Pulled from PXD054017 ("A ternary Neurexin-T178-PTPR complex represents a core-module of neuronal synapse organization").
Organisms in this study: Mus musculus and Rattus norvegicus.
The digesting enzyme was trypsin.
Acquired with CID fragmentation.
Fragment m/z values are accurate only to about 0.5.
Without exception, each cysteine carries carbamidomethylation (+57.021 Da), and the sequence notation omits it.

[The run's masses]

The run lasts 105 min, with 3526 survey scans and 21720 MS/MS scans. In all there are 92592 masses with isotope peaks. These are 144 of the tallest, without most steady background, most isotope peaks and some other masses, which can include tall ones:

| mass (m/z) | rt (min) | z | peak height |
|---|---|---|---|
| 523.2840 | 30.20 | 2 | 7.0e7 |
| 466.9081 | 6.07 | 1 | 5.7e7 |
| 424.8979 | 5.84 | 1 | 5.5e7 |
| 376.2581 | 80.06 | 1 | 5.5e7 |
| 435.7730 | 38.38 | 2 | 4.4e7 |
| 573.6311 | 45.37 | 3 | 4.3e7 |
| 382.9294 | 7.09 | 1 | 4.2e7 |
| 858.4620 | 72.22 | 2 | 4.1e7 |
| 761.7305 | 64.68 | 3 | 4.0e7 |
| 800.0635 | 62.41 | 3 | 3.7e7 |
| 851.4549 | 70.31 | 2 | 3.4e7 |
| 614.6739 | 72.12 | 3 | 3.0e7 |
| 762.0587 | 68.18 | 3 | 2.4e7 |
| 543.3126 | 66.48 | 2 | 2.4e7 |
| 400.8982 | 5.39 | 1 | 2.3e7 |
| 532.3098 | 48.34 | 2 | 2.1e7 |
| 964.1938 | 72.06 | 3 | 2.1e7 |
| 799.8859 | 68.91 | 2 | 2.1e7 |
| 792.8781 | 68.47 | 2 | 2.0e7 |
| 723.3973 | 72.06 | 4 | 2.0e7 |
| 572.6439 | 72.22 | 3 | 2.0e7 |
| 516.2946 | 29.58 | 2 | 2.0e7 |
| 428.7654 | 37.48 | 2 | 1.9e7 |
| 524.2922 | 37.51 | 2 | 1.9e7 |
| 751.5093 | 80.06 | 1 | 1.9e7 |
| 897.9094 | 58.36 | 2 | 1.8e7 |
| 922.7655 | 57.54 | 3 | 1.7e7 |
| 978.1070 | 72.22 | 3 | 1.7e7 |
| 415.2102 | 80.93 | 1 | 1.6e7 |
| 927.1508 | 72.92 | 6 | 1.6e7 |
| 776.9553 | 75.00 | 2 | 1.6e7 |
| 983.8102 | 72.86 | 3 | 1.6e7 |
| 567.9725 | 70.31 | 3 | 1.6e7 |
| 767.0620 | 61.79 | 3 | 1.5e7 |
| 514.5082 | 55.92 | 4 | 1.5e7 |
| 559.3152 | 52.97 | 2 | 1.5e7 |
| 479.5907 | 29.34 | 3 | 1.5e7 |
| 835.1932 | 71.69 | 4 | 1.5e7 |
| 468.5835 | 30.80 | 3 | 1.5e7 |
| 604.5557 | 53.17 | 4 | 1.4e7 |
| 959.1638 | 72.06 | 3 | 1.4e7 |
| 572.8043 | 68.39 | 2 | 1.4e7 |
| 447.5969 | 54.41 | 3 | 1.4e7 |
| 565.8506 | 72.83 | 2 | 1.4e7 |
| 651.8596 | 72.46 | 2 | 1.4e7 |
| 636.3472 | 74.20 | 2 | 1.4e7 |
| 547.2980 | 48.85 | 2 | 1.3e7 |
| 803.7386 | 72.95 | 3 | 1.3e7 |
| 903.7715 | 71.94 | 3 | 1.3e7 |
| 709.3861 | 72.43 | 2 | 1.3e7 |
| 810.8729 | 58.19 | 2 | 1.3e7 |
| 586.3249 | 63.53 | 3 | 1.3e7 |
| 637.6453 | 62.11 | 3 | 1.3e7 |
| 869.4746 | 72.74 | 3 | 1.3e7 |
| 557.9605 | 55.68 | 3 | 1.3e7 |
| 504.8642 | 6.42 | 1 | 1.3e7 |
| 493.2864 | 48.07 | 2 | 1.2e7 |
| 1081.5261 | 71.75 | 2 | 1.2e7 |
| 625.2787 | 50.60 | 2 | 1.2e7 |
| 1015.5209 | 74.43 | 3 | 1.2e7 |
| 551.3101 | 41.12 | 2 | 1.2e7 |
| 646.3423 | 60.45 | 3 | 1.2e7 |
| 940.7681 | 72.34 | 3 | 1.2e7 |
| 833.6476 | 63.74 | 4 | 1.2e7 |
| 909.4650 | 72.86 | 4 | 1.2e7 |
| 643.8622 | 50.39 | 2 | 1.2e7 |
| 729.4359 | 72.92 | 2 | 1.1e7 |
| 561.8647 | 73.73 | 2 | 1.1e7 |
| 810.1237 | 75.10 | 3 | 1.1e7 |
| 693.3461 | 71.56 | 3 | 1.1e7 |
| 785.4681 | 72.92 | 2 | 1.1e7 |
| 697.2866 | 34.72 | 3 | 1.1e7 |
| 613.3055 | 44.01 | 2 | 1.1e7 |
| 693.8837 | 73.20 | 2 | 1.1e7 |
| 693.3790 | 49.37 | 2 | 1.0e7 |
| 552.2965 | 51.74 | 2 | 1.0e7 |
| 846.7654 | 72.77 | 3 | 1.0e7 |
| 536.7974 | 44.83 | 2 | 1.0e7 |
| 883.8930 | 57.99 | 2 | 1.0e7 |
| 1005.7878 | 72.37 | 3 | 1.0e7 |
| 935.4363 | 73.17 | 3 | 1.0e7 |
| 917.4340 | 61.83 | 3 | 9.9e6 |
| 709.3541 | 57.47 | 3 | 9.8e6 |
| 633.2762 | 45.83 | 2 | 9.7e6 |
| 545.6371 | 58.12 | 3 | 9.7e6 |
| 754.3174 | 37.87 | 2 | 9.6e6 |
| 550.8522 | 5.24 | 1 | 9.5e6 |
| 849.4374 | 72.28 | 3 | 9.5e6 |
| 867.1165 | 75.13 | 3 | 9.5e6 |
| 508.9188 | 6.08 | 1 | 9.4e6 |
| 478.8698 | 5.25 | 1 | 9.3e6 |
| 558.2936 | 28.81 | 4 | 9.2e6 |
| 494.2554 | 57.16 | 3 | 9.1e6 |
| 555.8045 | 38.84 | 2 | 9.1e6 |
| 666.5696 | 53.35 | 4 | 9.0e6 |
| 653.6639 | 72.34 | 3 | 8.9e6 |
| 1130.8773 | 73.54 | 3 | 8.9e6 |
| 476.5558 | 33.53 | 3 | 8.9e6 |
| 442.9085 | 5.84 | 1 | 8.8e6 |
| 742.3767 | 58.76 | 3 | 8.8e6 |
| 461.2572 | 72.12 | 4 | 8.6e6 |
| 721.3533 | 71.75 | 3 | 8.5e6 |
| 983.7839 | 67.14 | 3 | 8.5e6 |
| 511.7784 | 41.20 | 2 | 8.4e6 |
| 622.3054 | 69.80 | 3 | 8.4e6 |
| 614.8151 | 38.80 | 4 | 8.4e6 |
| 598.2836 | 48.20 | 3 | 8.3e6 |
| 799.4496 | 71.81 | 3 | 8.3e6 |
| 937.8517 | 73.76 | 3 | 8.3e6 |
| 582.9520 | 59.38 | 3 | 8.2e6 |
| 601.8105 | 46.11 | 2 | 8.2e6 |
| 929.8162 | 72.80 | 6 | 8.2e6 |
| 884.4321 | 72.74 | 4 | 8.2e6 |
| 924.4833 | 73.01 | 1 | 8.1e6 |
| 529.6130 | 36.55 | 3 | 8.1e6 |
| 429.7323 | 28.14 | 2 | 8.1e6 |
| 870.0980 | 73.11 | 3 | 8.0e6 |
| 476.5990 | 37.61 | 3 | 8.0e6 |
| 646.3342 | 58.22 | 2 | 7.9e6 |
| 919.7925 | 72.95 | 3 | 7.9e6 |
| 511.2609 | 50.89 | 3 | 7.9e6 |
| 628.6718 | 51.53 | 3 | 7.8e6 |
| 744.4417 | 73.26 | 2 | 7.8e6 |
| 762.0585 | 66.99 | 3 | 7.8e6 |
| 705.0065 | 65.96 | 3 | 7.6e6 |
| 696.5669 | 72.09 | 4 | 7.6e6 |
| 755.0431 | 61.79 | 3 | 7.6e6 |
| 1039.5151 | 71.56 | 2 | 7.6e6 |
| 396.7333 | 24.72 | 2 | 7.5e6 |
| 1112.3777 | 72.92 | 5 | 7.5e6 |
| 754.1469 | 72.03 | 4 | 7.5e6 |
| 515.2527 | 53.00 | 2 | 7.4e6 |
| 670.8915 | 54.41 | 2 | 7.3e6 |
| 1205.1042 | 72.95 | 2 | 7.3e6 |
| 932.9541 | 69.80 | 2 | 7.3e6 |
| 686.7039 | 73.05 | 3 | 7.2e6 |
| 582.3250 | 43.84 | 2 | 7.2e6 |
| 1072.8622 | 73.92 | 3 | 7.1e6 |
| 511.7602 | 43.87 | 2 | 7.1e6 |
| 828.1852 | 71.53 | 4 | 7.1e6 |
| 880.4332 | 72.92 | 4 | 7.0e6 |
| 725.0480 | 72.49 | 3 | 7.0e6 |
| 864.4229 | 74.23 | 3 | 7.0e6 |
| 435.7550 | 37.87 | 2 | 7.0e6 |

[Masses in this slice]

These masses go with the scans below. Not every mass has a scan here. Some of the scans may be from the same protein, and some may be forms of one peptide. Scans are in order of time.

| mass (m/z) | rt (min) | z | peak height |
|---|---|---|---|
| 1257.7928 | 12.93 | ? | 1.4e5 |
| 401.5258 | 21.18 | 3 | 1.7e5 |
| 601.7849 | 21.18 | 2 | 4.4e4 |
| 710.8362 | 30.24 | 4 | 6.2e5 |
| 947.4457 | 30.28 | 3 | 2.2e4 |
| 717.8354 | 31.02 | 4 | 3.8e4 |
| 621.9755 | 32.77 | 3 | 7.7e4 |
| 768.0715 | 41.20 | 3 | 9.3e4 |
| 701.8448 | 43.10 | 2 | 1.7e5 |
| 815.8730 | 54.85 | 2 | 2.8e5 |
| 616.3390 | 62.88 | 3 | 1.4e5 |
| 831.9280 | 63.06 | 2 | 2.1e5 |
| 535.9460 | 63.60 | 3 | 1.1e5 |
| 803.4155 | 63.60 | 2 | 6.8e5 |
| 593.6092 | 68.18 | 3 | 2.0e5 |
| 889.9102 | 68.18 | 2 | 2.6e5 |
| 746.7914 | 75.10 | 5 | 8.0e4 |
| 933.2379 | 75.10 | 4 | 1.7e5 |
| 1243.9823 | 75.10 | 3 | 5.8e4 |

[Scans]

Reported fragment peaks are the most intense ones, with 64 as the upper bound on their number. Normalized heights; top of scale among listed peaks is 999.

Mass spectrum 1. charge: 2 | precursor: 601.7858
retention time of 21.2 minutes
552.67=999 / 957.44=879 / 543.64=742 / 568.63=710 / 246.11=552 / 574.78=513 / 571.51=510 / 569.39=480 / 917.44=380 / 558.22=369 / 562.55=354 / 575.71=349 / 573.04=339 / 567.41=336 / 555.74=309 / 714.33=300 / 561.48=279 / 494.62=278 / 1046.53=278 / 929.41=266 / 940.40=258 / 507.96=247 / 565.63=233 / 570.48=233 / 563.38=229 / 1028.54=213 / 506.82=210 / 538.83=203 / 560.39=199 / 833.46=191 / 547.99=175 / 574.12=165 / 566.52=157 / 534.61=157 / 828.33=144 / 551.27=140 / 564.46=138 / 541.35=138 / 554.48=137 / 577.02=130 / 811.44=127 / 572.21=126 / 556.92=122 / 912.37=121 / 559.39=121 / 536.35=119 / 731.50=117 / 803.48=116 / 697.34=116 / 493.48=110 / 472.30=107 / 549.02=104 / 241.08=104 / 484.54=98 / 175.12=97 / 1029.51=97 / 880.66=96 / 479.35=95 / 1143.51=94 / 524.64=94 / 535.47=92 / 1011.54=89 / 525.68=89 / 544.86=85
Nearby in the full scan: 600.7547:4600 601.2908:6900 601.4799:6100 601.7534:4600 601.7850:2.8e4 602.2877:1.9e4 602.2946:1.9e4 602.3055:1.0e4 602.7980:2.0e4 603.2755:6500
Proposed peptide: REGGWQNEAR (prob. 99%)
Fragment assignments: 175.12 (y1), 246.11 (y2), 803.48 (y6), 917.44 (y8), 1046.53 (y9), 714.33 (b6), 828.33 (b7), 957.44 (b8), 479.35 (b8++), 1028.54 (b9), 697.34 (b6-NH3), 811.44 (b7-NH3), 940.40 (b8-NH3), 1011.54 (b9-NH3), 929.41 (a8), 1029.51 (b9 13C)

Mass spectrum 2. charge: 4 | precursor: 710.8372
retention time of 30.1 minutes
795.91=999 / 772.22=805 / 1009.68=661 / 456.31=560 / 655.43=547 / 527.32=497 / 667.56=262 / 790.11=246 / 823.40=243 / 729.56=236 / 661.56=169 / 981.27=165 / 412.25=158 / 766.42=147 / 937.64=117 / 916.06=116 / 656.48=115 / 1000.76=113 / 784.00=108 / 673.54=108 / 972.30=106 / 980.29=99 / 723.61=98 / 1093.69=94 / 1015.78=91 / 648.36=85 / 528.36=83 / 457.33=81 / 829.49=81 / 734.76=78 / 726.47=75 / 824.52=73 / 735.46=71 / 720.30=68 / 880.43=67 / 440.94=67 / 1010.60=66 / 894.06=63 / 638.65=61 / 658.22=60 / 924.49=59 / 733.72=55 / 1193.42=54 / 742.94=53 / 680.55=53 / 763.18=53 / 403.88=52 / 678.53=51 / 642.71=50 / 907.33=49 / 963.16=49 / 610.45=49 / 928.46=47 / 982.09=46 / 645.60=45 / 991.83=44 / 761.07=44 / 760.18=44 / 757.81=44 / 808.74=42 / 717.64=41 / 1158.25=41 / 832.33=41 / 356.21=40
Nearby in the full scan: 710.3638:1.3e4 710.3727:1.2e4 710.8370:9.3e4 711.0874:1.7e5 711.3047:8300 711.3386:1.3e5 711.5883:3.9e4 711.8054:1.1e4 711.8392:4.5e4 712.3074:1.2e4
Proposed peptide: GGGPSPTSGAPSPSHHSSSGGSSGPAQAPALR (prob. 90%)
Fragment assignments: 456.31 (y4), 527.32 (y5), 655.43 (y6), 726.47 (y7), 823.40 (y8), 412.25 (y8++), 880.43 (y9), 440.94 (y9++), 784.00 (y17++), 356.21 (b5), 894.06 (b21++), 937.64 (b22++), 981.27 (b23++), 1009.68 (b24++), 673.54 (b24+++), 1093.69 (b26++), 729.56 (b26+++), 772.22 (b27+++), 795.91 (b28+++), 457.33 (y4 13C), 528.36 (y5 13C), 656.48 (y6 13C), 824.52 (y8 13C)

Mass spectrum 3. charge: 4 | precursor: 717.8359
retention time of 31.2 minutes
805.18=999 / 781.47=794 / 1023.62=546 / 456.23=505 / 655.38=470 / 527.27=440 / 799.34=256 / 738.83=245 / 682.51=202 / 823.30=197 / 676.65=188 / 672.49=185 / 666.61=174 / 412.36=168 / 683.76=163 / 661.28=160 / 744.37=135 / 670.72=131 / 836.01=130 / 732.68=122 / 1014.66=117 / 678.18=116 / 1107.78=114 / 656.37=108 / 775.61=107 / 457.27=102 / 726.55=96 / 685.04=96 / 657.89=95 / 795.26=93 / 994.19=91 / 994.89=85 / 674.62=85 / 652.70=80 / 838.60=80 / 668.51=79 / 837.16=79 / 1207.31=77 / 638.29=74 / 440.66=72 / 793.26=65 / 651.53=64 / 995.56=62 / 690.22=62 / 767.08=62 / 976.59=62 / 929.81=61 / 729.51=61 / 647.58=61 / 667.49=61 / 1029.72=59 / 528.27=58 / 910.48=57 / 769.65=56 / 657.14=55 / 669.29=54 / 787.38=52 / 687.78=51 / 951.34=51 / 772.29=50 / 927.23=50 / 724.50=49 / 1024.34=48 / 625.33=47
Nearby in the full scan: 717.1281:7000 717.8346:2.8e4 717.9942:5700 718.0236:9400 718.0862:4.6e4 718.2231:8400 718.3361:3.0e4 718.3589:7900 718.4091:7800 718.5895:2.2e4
Proposed peptide: GGGPSPTSGAPSPSHHSSSGGS[Formyl]SGPAQAPALR (prob. 15%) / GGGPSPTSGAPSPSHHSSSGGSS[Formyl]GPAQAPALR (prob. 15%) / GGGPSPTSGAPSPSHHSSS[Formyl]GGSSGPAQAPALR (prob. 10%) / GGGPS[Formyl]PTSGAPSPSHHSSSGGSSGPAQAPALR (prob. 5%)
Fragment assignments for the first candidate: 456.23 (y4), 527.27 (y5), 655.38 (y6), 726.55 (y7), 823.30 (y8), 412.36 (y8++), 440.66 (y9++), 729.51 (y16++), 838.60 (y27+++), 793.26 (b18++), 951.34 (b22++), 994.89 (b23++), 1023.62 (b24++), 1107.78 (b26++), 738.83 (b26+++), 781.47 (b27+++), 805.18 (b28+++), 1014.66 (b24-H2O++), 457.27 (y4 13C), 528.27 (y5 13C), 656.37 (y6 13C)

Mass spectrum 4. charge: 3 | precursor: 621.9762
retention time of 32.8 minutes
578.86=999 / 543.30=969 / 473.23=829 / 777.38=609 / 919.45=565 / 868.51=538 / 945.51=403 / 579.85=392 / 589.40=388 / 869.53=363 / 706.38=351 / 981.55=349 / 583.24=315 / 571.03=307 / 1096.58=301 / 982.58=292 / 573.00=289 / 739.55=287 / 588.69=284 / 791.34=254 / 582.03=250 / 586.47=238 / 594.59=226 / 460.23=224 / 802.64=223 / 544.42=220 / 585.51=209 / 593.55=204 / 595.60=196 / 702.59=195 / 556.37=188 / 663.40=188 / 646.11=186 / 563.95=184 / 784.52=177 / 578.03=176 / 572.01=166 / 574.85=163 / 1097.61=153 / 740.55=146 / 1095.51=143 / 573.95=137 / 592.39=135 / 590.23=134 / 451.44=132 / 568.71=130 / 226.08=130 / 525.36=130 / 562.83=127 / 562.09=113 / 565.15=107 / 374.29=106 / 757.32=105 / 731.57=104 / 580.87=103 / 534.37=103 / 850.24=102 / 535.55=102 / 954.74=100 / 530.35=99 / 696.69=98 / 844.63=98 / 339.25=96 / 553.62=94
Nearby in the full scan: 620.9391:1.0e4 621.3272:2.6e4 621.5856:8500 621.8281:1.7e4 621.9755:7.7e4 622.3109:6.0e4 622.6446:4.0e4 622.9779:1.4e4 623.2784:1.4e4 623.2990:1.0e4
Proposed peptide: KIEYEQQPAAVPSM[Oxidation]EK (prob. 90%)
Fragment assignments: 706.38 (y6), 777.38 (y7), 945.51 (y9), 473.23 (y9++), 868.51 (y15++), 534.37 (b4), 663.40 (b5), 791.34 (b6), 919.45 (b7), 460.23 (b7++), 571.03 (b10-H2O++)

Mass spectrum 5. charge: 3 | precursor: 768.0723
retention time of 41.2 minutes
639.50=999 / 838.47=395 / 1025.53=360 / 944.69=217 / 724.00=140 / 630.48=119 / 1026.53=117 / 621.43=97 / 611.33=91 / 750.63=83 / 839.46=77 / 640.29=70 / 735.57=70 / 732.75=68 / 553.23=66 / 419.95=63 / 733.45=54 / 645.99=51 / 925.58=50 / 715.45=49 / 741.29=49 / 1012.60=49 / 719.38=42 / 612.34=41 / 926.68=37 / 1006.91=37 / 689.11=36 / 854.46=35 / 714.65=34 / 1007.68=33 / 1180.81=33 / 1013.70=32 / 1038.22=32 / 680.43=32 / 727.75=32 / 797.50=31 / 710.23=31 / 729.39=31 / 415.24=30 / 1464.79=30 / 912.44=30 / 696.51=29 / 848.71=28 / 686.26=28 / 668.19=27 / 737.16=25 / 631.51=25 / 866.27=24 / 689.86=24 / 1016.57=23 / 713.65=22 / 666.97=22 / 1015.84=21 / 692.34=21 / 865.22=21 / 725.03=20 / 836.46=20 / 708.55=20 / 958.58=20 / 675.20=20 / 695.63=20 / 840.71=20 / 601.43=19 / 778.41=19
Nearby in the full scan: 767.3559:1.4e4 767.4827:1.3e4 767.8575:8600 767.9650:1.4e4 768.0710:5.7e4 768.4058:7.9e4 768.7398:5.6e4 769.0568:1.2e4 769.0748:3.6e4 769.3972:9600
Proposed peptide: VEGEPQKGSLPPASSPTSPALPR (prob. 99%)
Fragment assignments: 741.29 (y7), 838.47 (y8), 925.58 (y9), 1012.60 (y10), 1180.81 (y12), 639.50 (y13++), 944.69 (y19++), 415.24 (b4), 912.44 (b9), 1025.53 (b10), 645.99 (b13++), 1464.79 (b15), 724.00 (b15-H2O++), 630.48 (y13-H2O++ or y19+++), 839.46 (y8 13C), 926.68 (y9 13C), 1013.70 (y10 13C), 1026.53 (b10 13C)

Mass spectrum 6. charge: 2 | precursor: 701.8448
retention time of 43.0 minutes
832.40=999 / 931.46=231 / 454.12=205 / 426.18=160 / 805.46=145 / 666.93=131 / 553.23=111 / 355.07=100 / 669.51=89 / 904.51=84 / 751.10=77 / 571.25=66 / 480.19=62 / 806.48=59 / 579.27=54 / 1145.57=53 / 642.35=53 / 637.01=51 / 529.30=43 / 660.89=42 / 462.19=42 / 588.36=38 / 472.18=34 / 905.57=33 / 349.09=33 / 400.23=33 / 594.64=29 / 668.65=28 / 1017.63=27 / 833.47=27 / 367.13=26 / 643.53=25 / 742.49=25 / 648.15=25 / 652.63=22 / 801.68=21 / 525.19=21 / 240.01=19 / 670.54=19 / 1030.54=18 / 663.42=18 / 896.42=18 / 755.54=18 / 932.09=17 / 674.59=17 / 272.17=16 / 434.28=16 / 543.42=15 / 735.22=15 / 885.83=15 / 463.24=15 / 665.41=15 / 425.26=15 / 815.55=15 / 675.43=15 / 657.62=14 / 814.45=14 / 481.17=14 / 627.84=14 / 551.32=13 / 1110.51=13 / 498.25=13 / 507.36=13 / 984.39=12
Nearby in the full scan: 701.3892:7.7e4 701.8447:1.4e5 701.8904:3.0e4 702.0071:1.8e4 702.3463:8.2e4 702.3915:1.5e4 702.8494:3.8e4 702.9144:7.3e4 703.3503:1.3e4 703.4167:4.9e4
Proposed peptide: EQDVVPFQESPK (prob. 99%)
Fragment assignments: 588.36 (y5), 832.40 (y7), 931.46 (y8), 1145.57 (y10), 472.18 (b4), 355.07 (b3-H2O), 454.12 (b4-H2O), 553.23 (b5-H2O), 833.47 (y7 13C)

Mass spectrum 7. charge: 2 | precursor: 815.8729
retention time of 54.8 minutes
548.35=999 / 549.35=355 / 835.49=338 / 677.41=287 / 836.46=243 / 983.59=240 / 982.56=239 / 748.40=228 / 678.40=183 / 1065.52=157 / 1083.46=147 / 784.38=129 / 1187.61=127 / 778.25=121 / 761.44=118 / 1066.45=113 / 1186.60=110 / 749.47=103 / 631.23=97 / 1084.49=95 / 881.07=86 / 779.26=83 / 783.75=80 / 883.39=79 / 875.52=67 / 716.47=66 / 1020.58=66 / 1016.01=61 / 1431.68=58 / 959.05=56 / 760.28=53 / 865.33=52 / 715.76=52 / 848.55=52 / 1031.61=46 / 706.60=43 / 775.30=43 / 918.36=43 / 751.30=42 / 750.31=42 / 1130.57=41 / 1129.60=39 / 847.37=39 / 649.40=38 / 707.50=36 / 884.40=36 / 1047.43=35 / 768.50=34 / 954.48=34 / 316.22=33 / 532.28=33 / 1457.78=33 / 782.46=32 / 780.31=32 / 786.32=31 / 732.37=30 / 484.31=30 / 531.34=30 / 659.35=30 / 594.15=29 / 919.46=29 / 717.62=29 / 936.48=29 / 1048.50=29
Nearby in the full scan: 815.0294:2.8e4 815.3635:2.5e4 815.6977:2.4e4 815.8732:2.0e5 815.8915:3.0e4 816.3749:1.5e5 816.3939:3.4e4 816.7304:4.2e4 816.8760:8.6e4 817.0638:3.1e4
Proposed peptide: SIDEGM[Oxidation]FSAEPYLR (prob. 99%)
Fragment assignments: 548.35 (y4), 677.41 (y5), 748.40 (y6), 835.49 (y7), 982.56 (y8), 1129.60 (y9), 1186.60 (y10), 316.22 (b3), 883.39 (b8), 954.48 (b9), 1083.46 (b10), 531.34 (y4-NH3), 659.35 (y5-H2O), 484.31 (b5-H2O), 631.23 (b6-H2O), 778.25 (b7-H2O), 865.33 (b8-H2O), 936.48 (b9-H2O), 1065.52 (b10-H2O), 549.35 (y4 13C), 749.47 (y6 13C), 884.40 (b8 13C), 1066.45 (b10-H2O 13C), 1084.49 (b10 13C)

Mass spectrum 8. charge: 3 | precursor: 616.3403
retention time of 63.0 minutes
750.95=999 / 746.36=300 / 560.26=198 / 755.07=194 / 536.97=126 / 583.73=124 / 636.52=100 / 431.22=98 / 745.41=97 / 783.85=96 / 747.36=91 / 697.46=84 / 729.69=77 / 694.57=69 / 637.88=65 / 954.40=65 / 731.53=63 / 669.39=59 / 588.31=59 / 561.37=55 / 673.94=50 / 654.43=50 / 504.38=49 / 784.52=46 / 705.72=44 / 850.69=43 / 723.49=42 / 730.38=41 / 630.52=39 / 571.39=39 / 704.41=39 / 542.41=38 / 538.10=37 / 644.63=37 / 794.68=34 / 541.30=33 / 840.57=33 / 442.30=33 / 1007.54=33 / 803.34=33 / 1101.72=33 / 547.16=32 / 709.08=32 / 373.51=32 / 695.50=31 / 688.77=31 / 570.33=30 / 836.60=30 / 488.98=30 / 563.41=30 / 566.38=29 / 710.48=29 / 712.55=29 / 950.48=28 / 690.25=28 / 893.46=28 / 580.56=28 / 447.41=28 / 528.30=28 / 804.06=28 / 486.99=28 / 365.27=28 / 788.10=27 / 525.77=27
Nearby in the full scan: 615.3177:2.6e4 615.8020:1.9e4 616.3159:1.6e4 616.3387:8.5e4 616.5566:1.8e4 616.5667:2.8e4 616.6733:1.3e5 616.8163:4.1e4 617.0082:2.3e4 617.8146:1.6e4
Proposed peptide: IKVLSIGEGGFWEGQVK (prob. 99%)
Fragment assignments: 431.22 (y4), 560.26 (y5), 746.36 (y6), 893.46 (y7), 950.48 (y8), 1007.54 (y9), 697.46 (y13++), 803.34 (y15++), 541.30 (b5), 654.43 (b6), 840.57 (b8), 1101.72 (b11), 561.37 (y5 13C), 747.36 (y6 13C)

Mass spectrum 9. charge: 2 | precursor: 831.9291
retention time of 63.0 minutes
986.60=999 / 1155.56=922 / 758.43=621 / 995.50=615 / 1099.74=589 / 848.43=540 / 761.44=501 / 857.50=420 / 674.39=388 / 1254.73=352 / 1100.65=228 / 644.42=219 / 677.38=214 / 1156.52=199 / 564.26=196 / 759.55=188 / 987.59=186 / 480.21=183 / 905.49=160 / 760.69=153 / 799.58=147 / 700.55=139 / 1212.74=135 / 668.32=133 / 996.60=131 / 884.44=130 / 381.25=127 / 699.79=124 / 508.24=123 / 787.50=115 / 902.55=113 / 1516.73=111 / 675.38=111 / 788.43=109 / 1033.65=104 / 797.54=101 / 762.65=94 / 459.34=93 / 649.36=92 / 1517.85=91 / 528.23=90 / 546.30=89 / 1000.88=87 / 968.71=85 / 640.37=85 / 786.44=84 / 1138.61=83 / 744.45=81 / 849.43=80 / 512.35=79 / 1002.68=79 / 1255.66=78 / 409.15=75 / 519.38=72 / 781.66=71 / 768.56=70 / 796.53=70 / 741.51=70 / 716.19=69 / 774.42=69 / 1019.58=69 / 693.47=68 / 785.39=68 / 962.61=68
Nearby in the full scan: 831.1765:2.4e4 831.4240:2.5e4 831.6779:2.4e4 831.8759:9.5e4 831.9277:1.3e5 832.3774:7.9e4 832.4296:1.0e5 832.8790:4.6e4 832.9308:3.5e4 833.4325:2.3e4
Proposed peptide: MGDFLIEVNGQNVVK (prob. 99%)
Fragment assignments: 459.34 (y4), 644.42 (y6), 758.43 (y7), 857.50 (y8), 986.60 (y9), 1099.74 (y10), 1212.74 (y11), 564.26 (b5), 677.38 (b6), 905.49 (b8), 1019.58 (b9), 1516.73 (b14), 741.51 (y7-NH3), 546.30 (b5-H2O), 649.36 (a6), 759.55 (y7 13C), 987.59 (y9 13C), 1100.65 (y10 13C), 1517.85 (b14 13C)

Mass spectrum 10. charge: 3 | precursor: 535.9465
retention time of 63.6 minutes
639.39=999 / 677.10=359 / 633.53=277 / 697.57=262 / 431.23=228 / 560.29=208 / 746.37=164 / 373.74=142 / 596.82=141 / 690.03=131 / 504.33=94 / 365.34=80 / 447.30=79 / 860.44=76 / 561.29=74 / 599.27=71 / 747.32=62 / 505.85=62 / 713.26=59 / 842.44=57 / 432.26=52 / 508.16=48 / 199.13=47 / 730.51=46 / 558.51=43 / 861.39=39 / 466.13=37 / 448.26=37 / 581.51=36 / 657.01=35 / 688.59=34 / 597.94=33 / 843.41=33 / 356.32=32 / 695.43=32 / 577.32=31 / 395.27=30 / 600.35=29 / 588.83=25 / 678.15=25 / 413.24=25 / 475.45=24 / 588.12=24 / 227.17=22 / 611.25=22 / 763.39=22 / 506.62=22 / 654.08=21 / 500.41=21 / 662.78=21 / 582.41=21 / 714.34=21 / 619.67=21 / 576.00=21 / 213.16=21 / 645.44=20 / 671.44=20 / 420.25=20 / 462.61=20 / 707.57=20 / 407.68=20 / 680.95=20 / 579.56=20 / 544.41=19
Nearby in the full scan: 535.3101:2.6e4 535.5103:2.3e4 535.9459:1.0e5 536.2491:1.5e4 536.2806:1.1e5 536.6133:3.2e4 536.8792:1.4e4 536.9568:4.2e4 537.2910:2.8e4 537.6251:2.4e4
Against scan 8, the neutral mass is about 241.18 Da lighter. Shared peaks include scan 8's y4, y5, y6 and y13++. Moved by the same mass: that scan's b8 to 599.27 (b6 here), b11 to 860.44 (b9 here).
Proposed peptide: VLSIGEGGFWEGQVK (prob. 99%)
Fragment assignments: 431.23 (y4), 560.29 (y5), 746.37 (y6), 373.74 (y6++), 447.30 (y7++), 504.33 (y9++), 697.57 (y13++), 213.16 (b2), 599.27 (b6), 713.26 (b8), 860.44 (b9), 395.27 (b4-H2O), 842.44 (b9-H2O), 432.26 (y4 13C), 561.29 (y5 13C), 600.35 (b6 13C), 714.34 (b8 13C), 747.32 (y6 13C), 843.41 (b9-H2O 13C), 861.39 (b9 13C)

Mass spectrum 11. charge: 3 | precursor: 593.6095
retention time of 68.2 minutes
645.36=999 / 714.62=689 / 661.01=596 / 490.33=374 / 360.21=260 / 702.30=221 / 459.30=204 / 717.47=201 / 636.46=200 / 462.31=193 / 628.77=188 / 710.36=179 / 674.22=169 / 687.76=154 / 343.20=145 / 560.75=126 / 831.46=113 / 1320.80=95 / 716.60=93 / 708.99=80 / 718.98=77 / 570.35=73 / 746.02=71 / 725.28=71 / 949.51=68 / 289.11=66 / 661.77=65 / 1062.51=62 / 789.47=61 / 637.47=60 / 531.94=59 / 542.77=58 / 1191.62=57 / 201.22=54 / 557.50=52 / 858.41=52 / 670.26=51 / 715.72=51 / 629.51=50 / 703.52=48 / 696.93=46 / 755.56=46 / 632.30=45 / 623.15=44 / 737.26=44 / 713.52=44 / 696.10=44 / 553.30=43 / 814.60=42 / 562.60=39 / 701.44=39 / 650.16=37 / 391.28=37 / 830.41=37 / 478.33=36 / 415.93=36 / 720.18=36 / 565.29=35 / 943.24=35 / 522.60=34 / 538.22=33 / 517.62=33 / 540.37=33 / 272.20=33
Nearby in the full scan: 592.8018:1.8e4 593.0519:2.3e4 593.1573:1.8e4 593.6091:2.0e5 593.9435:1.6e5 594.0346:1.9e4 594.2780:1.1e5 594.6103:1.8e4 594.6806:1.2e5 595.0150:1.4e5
Proposed peptide: VGWFPSDCLEEVANR (prob. 99%)
Fragment assignments: 289.11 (y2), 360.21 (y3), 459.30 (y4), 717.47 (y6), 830.41 (y7), 415.93 (y7++), 553.30 (y9++), 645.36 (y11++), 718.98 (y12++), 343.20 (b3), 490.33 (b4), 674.22 (b6), 789.47 (b7), 949.51 (b8), 1062.51 (b9), 531.94 (b9++), 1191.62 (b10), 1320.80 (b11), 661.01 (b11++), 746.02 (b13++), 272.20 (y2-NH3), 636.46 (y11-H2O++), 831.46 (y14-H2O++), 462.31 (a4)

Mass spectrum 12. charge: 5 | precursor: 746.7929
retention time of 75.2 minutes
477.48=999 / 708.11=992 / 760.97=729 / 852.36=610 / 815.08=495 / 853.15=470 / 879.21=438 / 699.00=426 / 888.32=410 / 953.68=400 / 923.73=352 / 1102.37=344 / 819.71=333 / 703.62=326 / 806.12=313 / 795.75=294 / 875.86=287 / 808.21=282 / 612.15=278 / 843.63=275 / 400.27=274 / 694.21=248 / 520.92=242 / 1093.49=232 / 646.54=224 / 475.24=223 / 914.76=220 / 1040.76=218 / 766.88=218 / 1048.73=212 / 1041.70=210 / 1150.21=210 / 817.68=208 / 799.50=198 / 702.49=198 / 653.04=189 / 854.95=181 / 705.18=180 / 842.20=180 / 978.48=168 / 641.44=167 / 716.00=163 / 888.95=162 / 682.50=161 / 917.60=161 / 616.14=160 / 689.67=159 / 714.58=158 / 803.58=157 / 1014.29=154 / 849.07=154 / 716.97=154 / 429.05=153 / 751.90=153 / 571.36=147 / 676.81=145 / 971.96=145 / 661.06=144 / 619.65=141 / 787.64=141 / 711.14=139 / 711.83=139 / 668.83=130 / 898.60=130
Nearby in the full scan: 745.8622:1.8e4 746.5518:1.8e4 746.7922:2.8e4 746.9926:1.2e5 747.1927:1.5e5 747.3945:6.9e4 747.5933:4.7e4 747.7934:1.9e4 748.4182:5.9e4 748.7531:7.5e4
Proposed peptide: TVYQMALNKLDEILAAAQQTISASESPGPGGLASLGK (prob. 90%)
Fragment assignments: 475.24 (y5), 702.49 (y8), 799.50 (y9), 953.68 (y11), 477.48 (y11++), 520.92 (y12++), 708.11 (y16++), 815.08 (y18++), 879.21 (y19++), 1014.29 (y22++), 694.21 (b6), 852.36 (b15++), 888.32 (b16++), 923.73 (b17++), 1102.37 (b20++), 571.36 (y6-NH3), 978.48 (y21++ or b18-H2O++), 1040.76 (y12 or y23-H2O++)

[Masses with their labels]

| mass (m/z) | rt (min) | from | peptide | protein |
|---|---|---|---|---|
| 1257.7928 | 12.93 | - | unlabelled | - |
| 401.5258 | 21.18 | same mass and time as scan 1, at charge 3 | REGGWQNEAR | Shank1 |
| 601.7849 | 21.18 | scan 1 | REGGWQNEAR | Shank1 |
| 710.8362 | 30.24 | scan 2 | GGGPSPTSGAPSPSHHSSSGGSSGPAQAPALR | Shank1 |
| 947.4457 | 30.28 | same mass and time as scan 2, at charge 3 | GGGPSPTSGAPSPSHHSSSGGSSGPAQAPALR | Shank1 |
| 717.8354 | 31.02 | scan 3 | GGGPSPTSGAPSPSHHSSSGGS[Formyl]SGPAQAPALR (only a guess) | Shank1, if the peptide is right |
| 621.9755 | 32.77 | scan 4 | KIEYEQQPAAVPSM[Oxidation]EK | Shank1 |
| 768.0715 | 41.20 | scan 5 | VEGEPQKGSLPPASSPTSPALPR | Shank1 |
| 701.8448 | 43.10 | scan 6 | EQDVVPFQESPK | Shank1 |
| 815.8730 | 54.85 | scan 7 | SIDEGM[Oxidation]FSAEPYLR | Shank1 |
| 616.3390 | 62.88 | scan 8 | IKVLSIGEGGFWEGQVK | Shank1 |
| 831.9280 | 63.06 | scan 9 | MGDFLIEVNGQNVVK | Shank1 |
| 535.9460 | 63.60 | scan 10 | VLSIGEGGFWEGQVK | Shank1 |
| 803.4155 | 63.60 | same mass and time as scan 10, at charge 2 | VLSIGEGGFWEGQVK | Shank1 |
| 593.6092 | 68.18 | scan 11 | VGWFPSDCLEEVANR | Shank1 |
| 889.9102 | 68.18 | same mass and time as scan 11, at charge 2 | VGWFPSDCLEEVANR | Shank1 |
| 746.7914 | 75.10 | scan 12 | TVYQMALNKLDEILAAAQQTISASESPGPGGLASLGK | Shank1 |
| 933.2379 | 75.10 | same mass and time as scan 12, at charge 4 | TVYQMALNKLDEILAAAQQTISASESPGPGGLASLGK | Shank1 |
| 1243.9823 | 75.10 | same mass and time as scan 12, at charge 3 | TVYQMALNKLDEILAAAQQTISASESPGPGGLASLGK | Shank1 |

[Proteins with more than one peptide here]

- Scans 1, 2, 4, 5, 6, 7, 8, 9, 10, 11 and 12: 11 peptides of SH3 and multiple ankyrin repeat domains protein 1 (Shank1, D3YZU1). These scans cover residues 404-415, 581-597, 600-614, 718-732, 803-818, 821-857, 1060-1091, 1124-1146, 1246-1255 and 1291-1304 of its 2167 residues. Scan 3 may belong here too.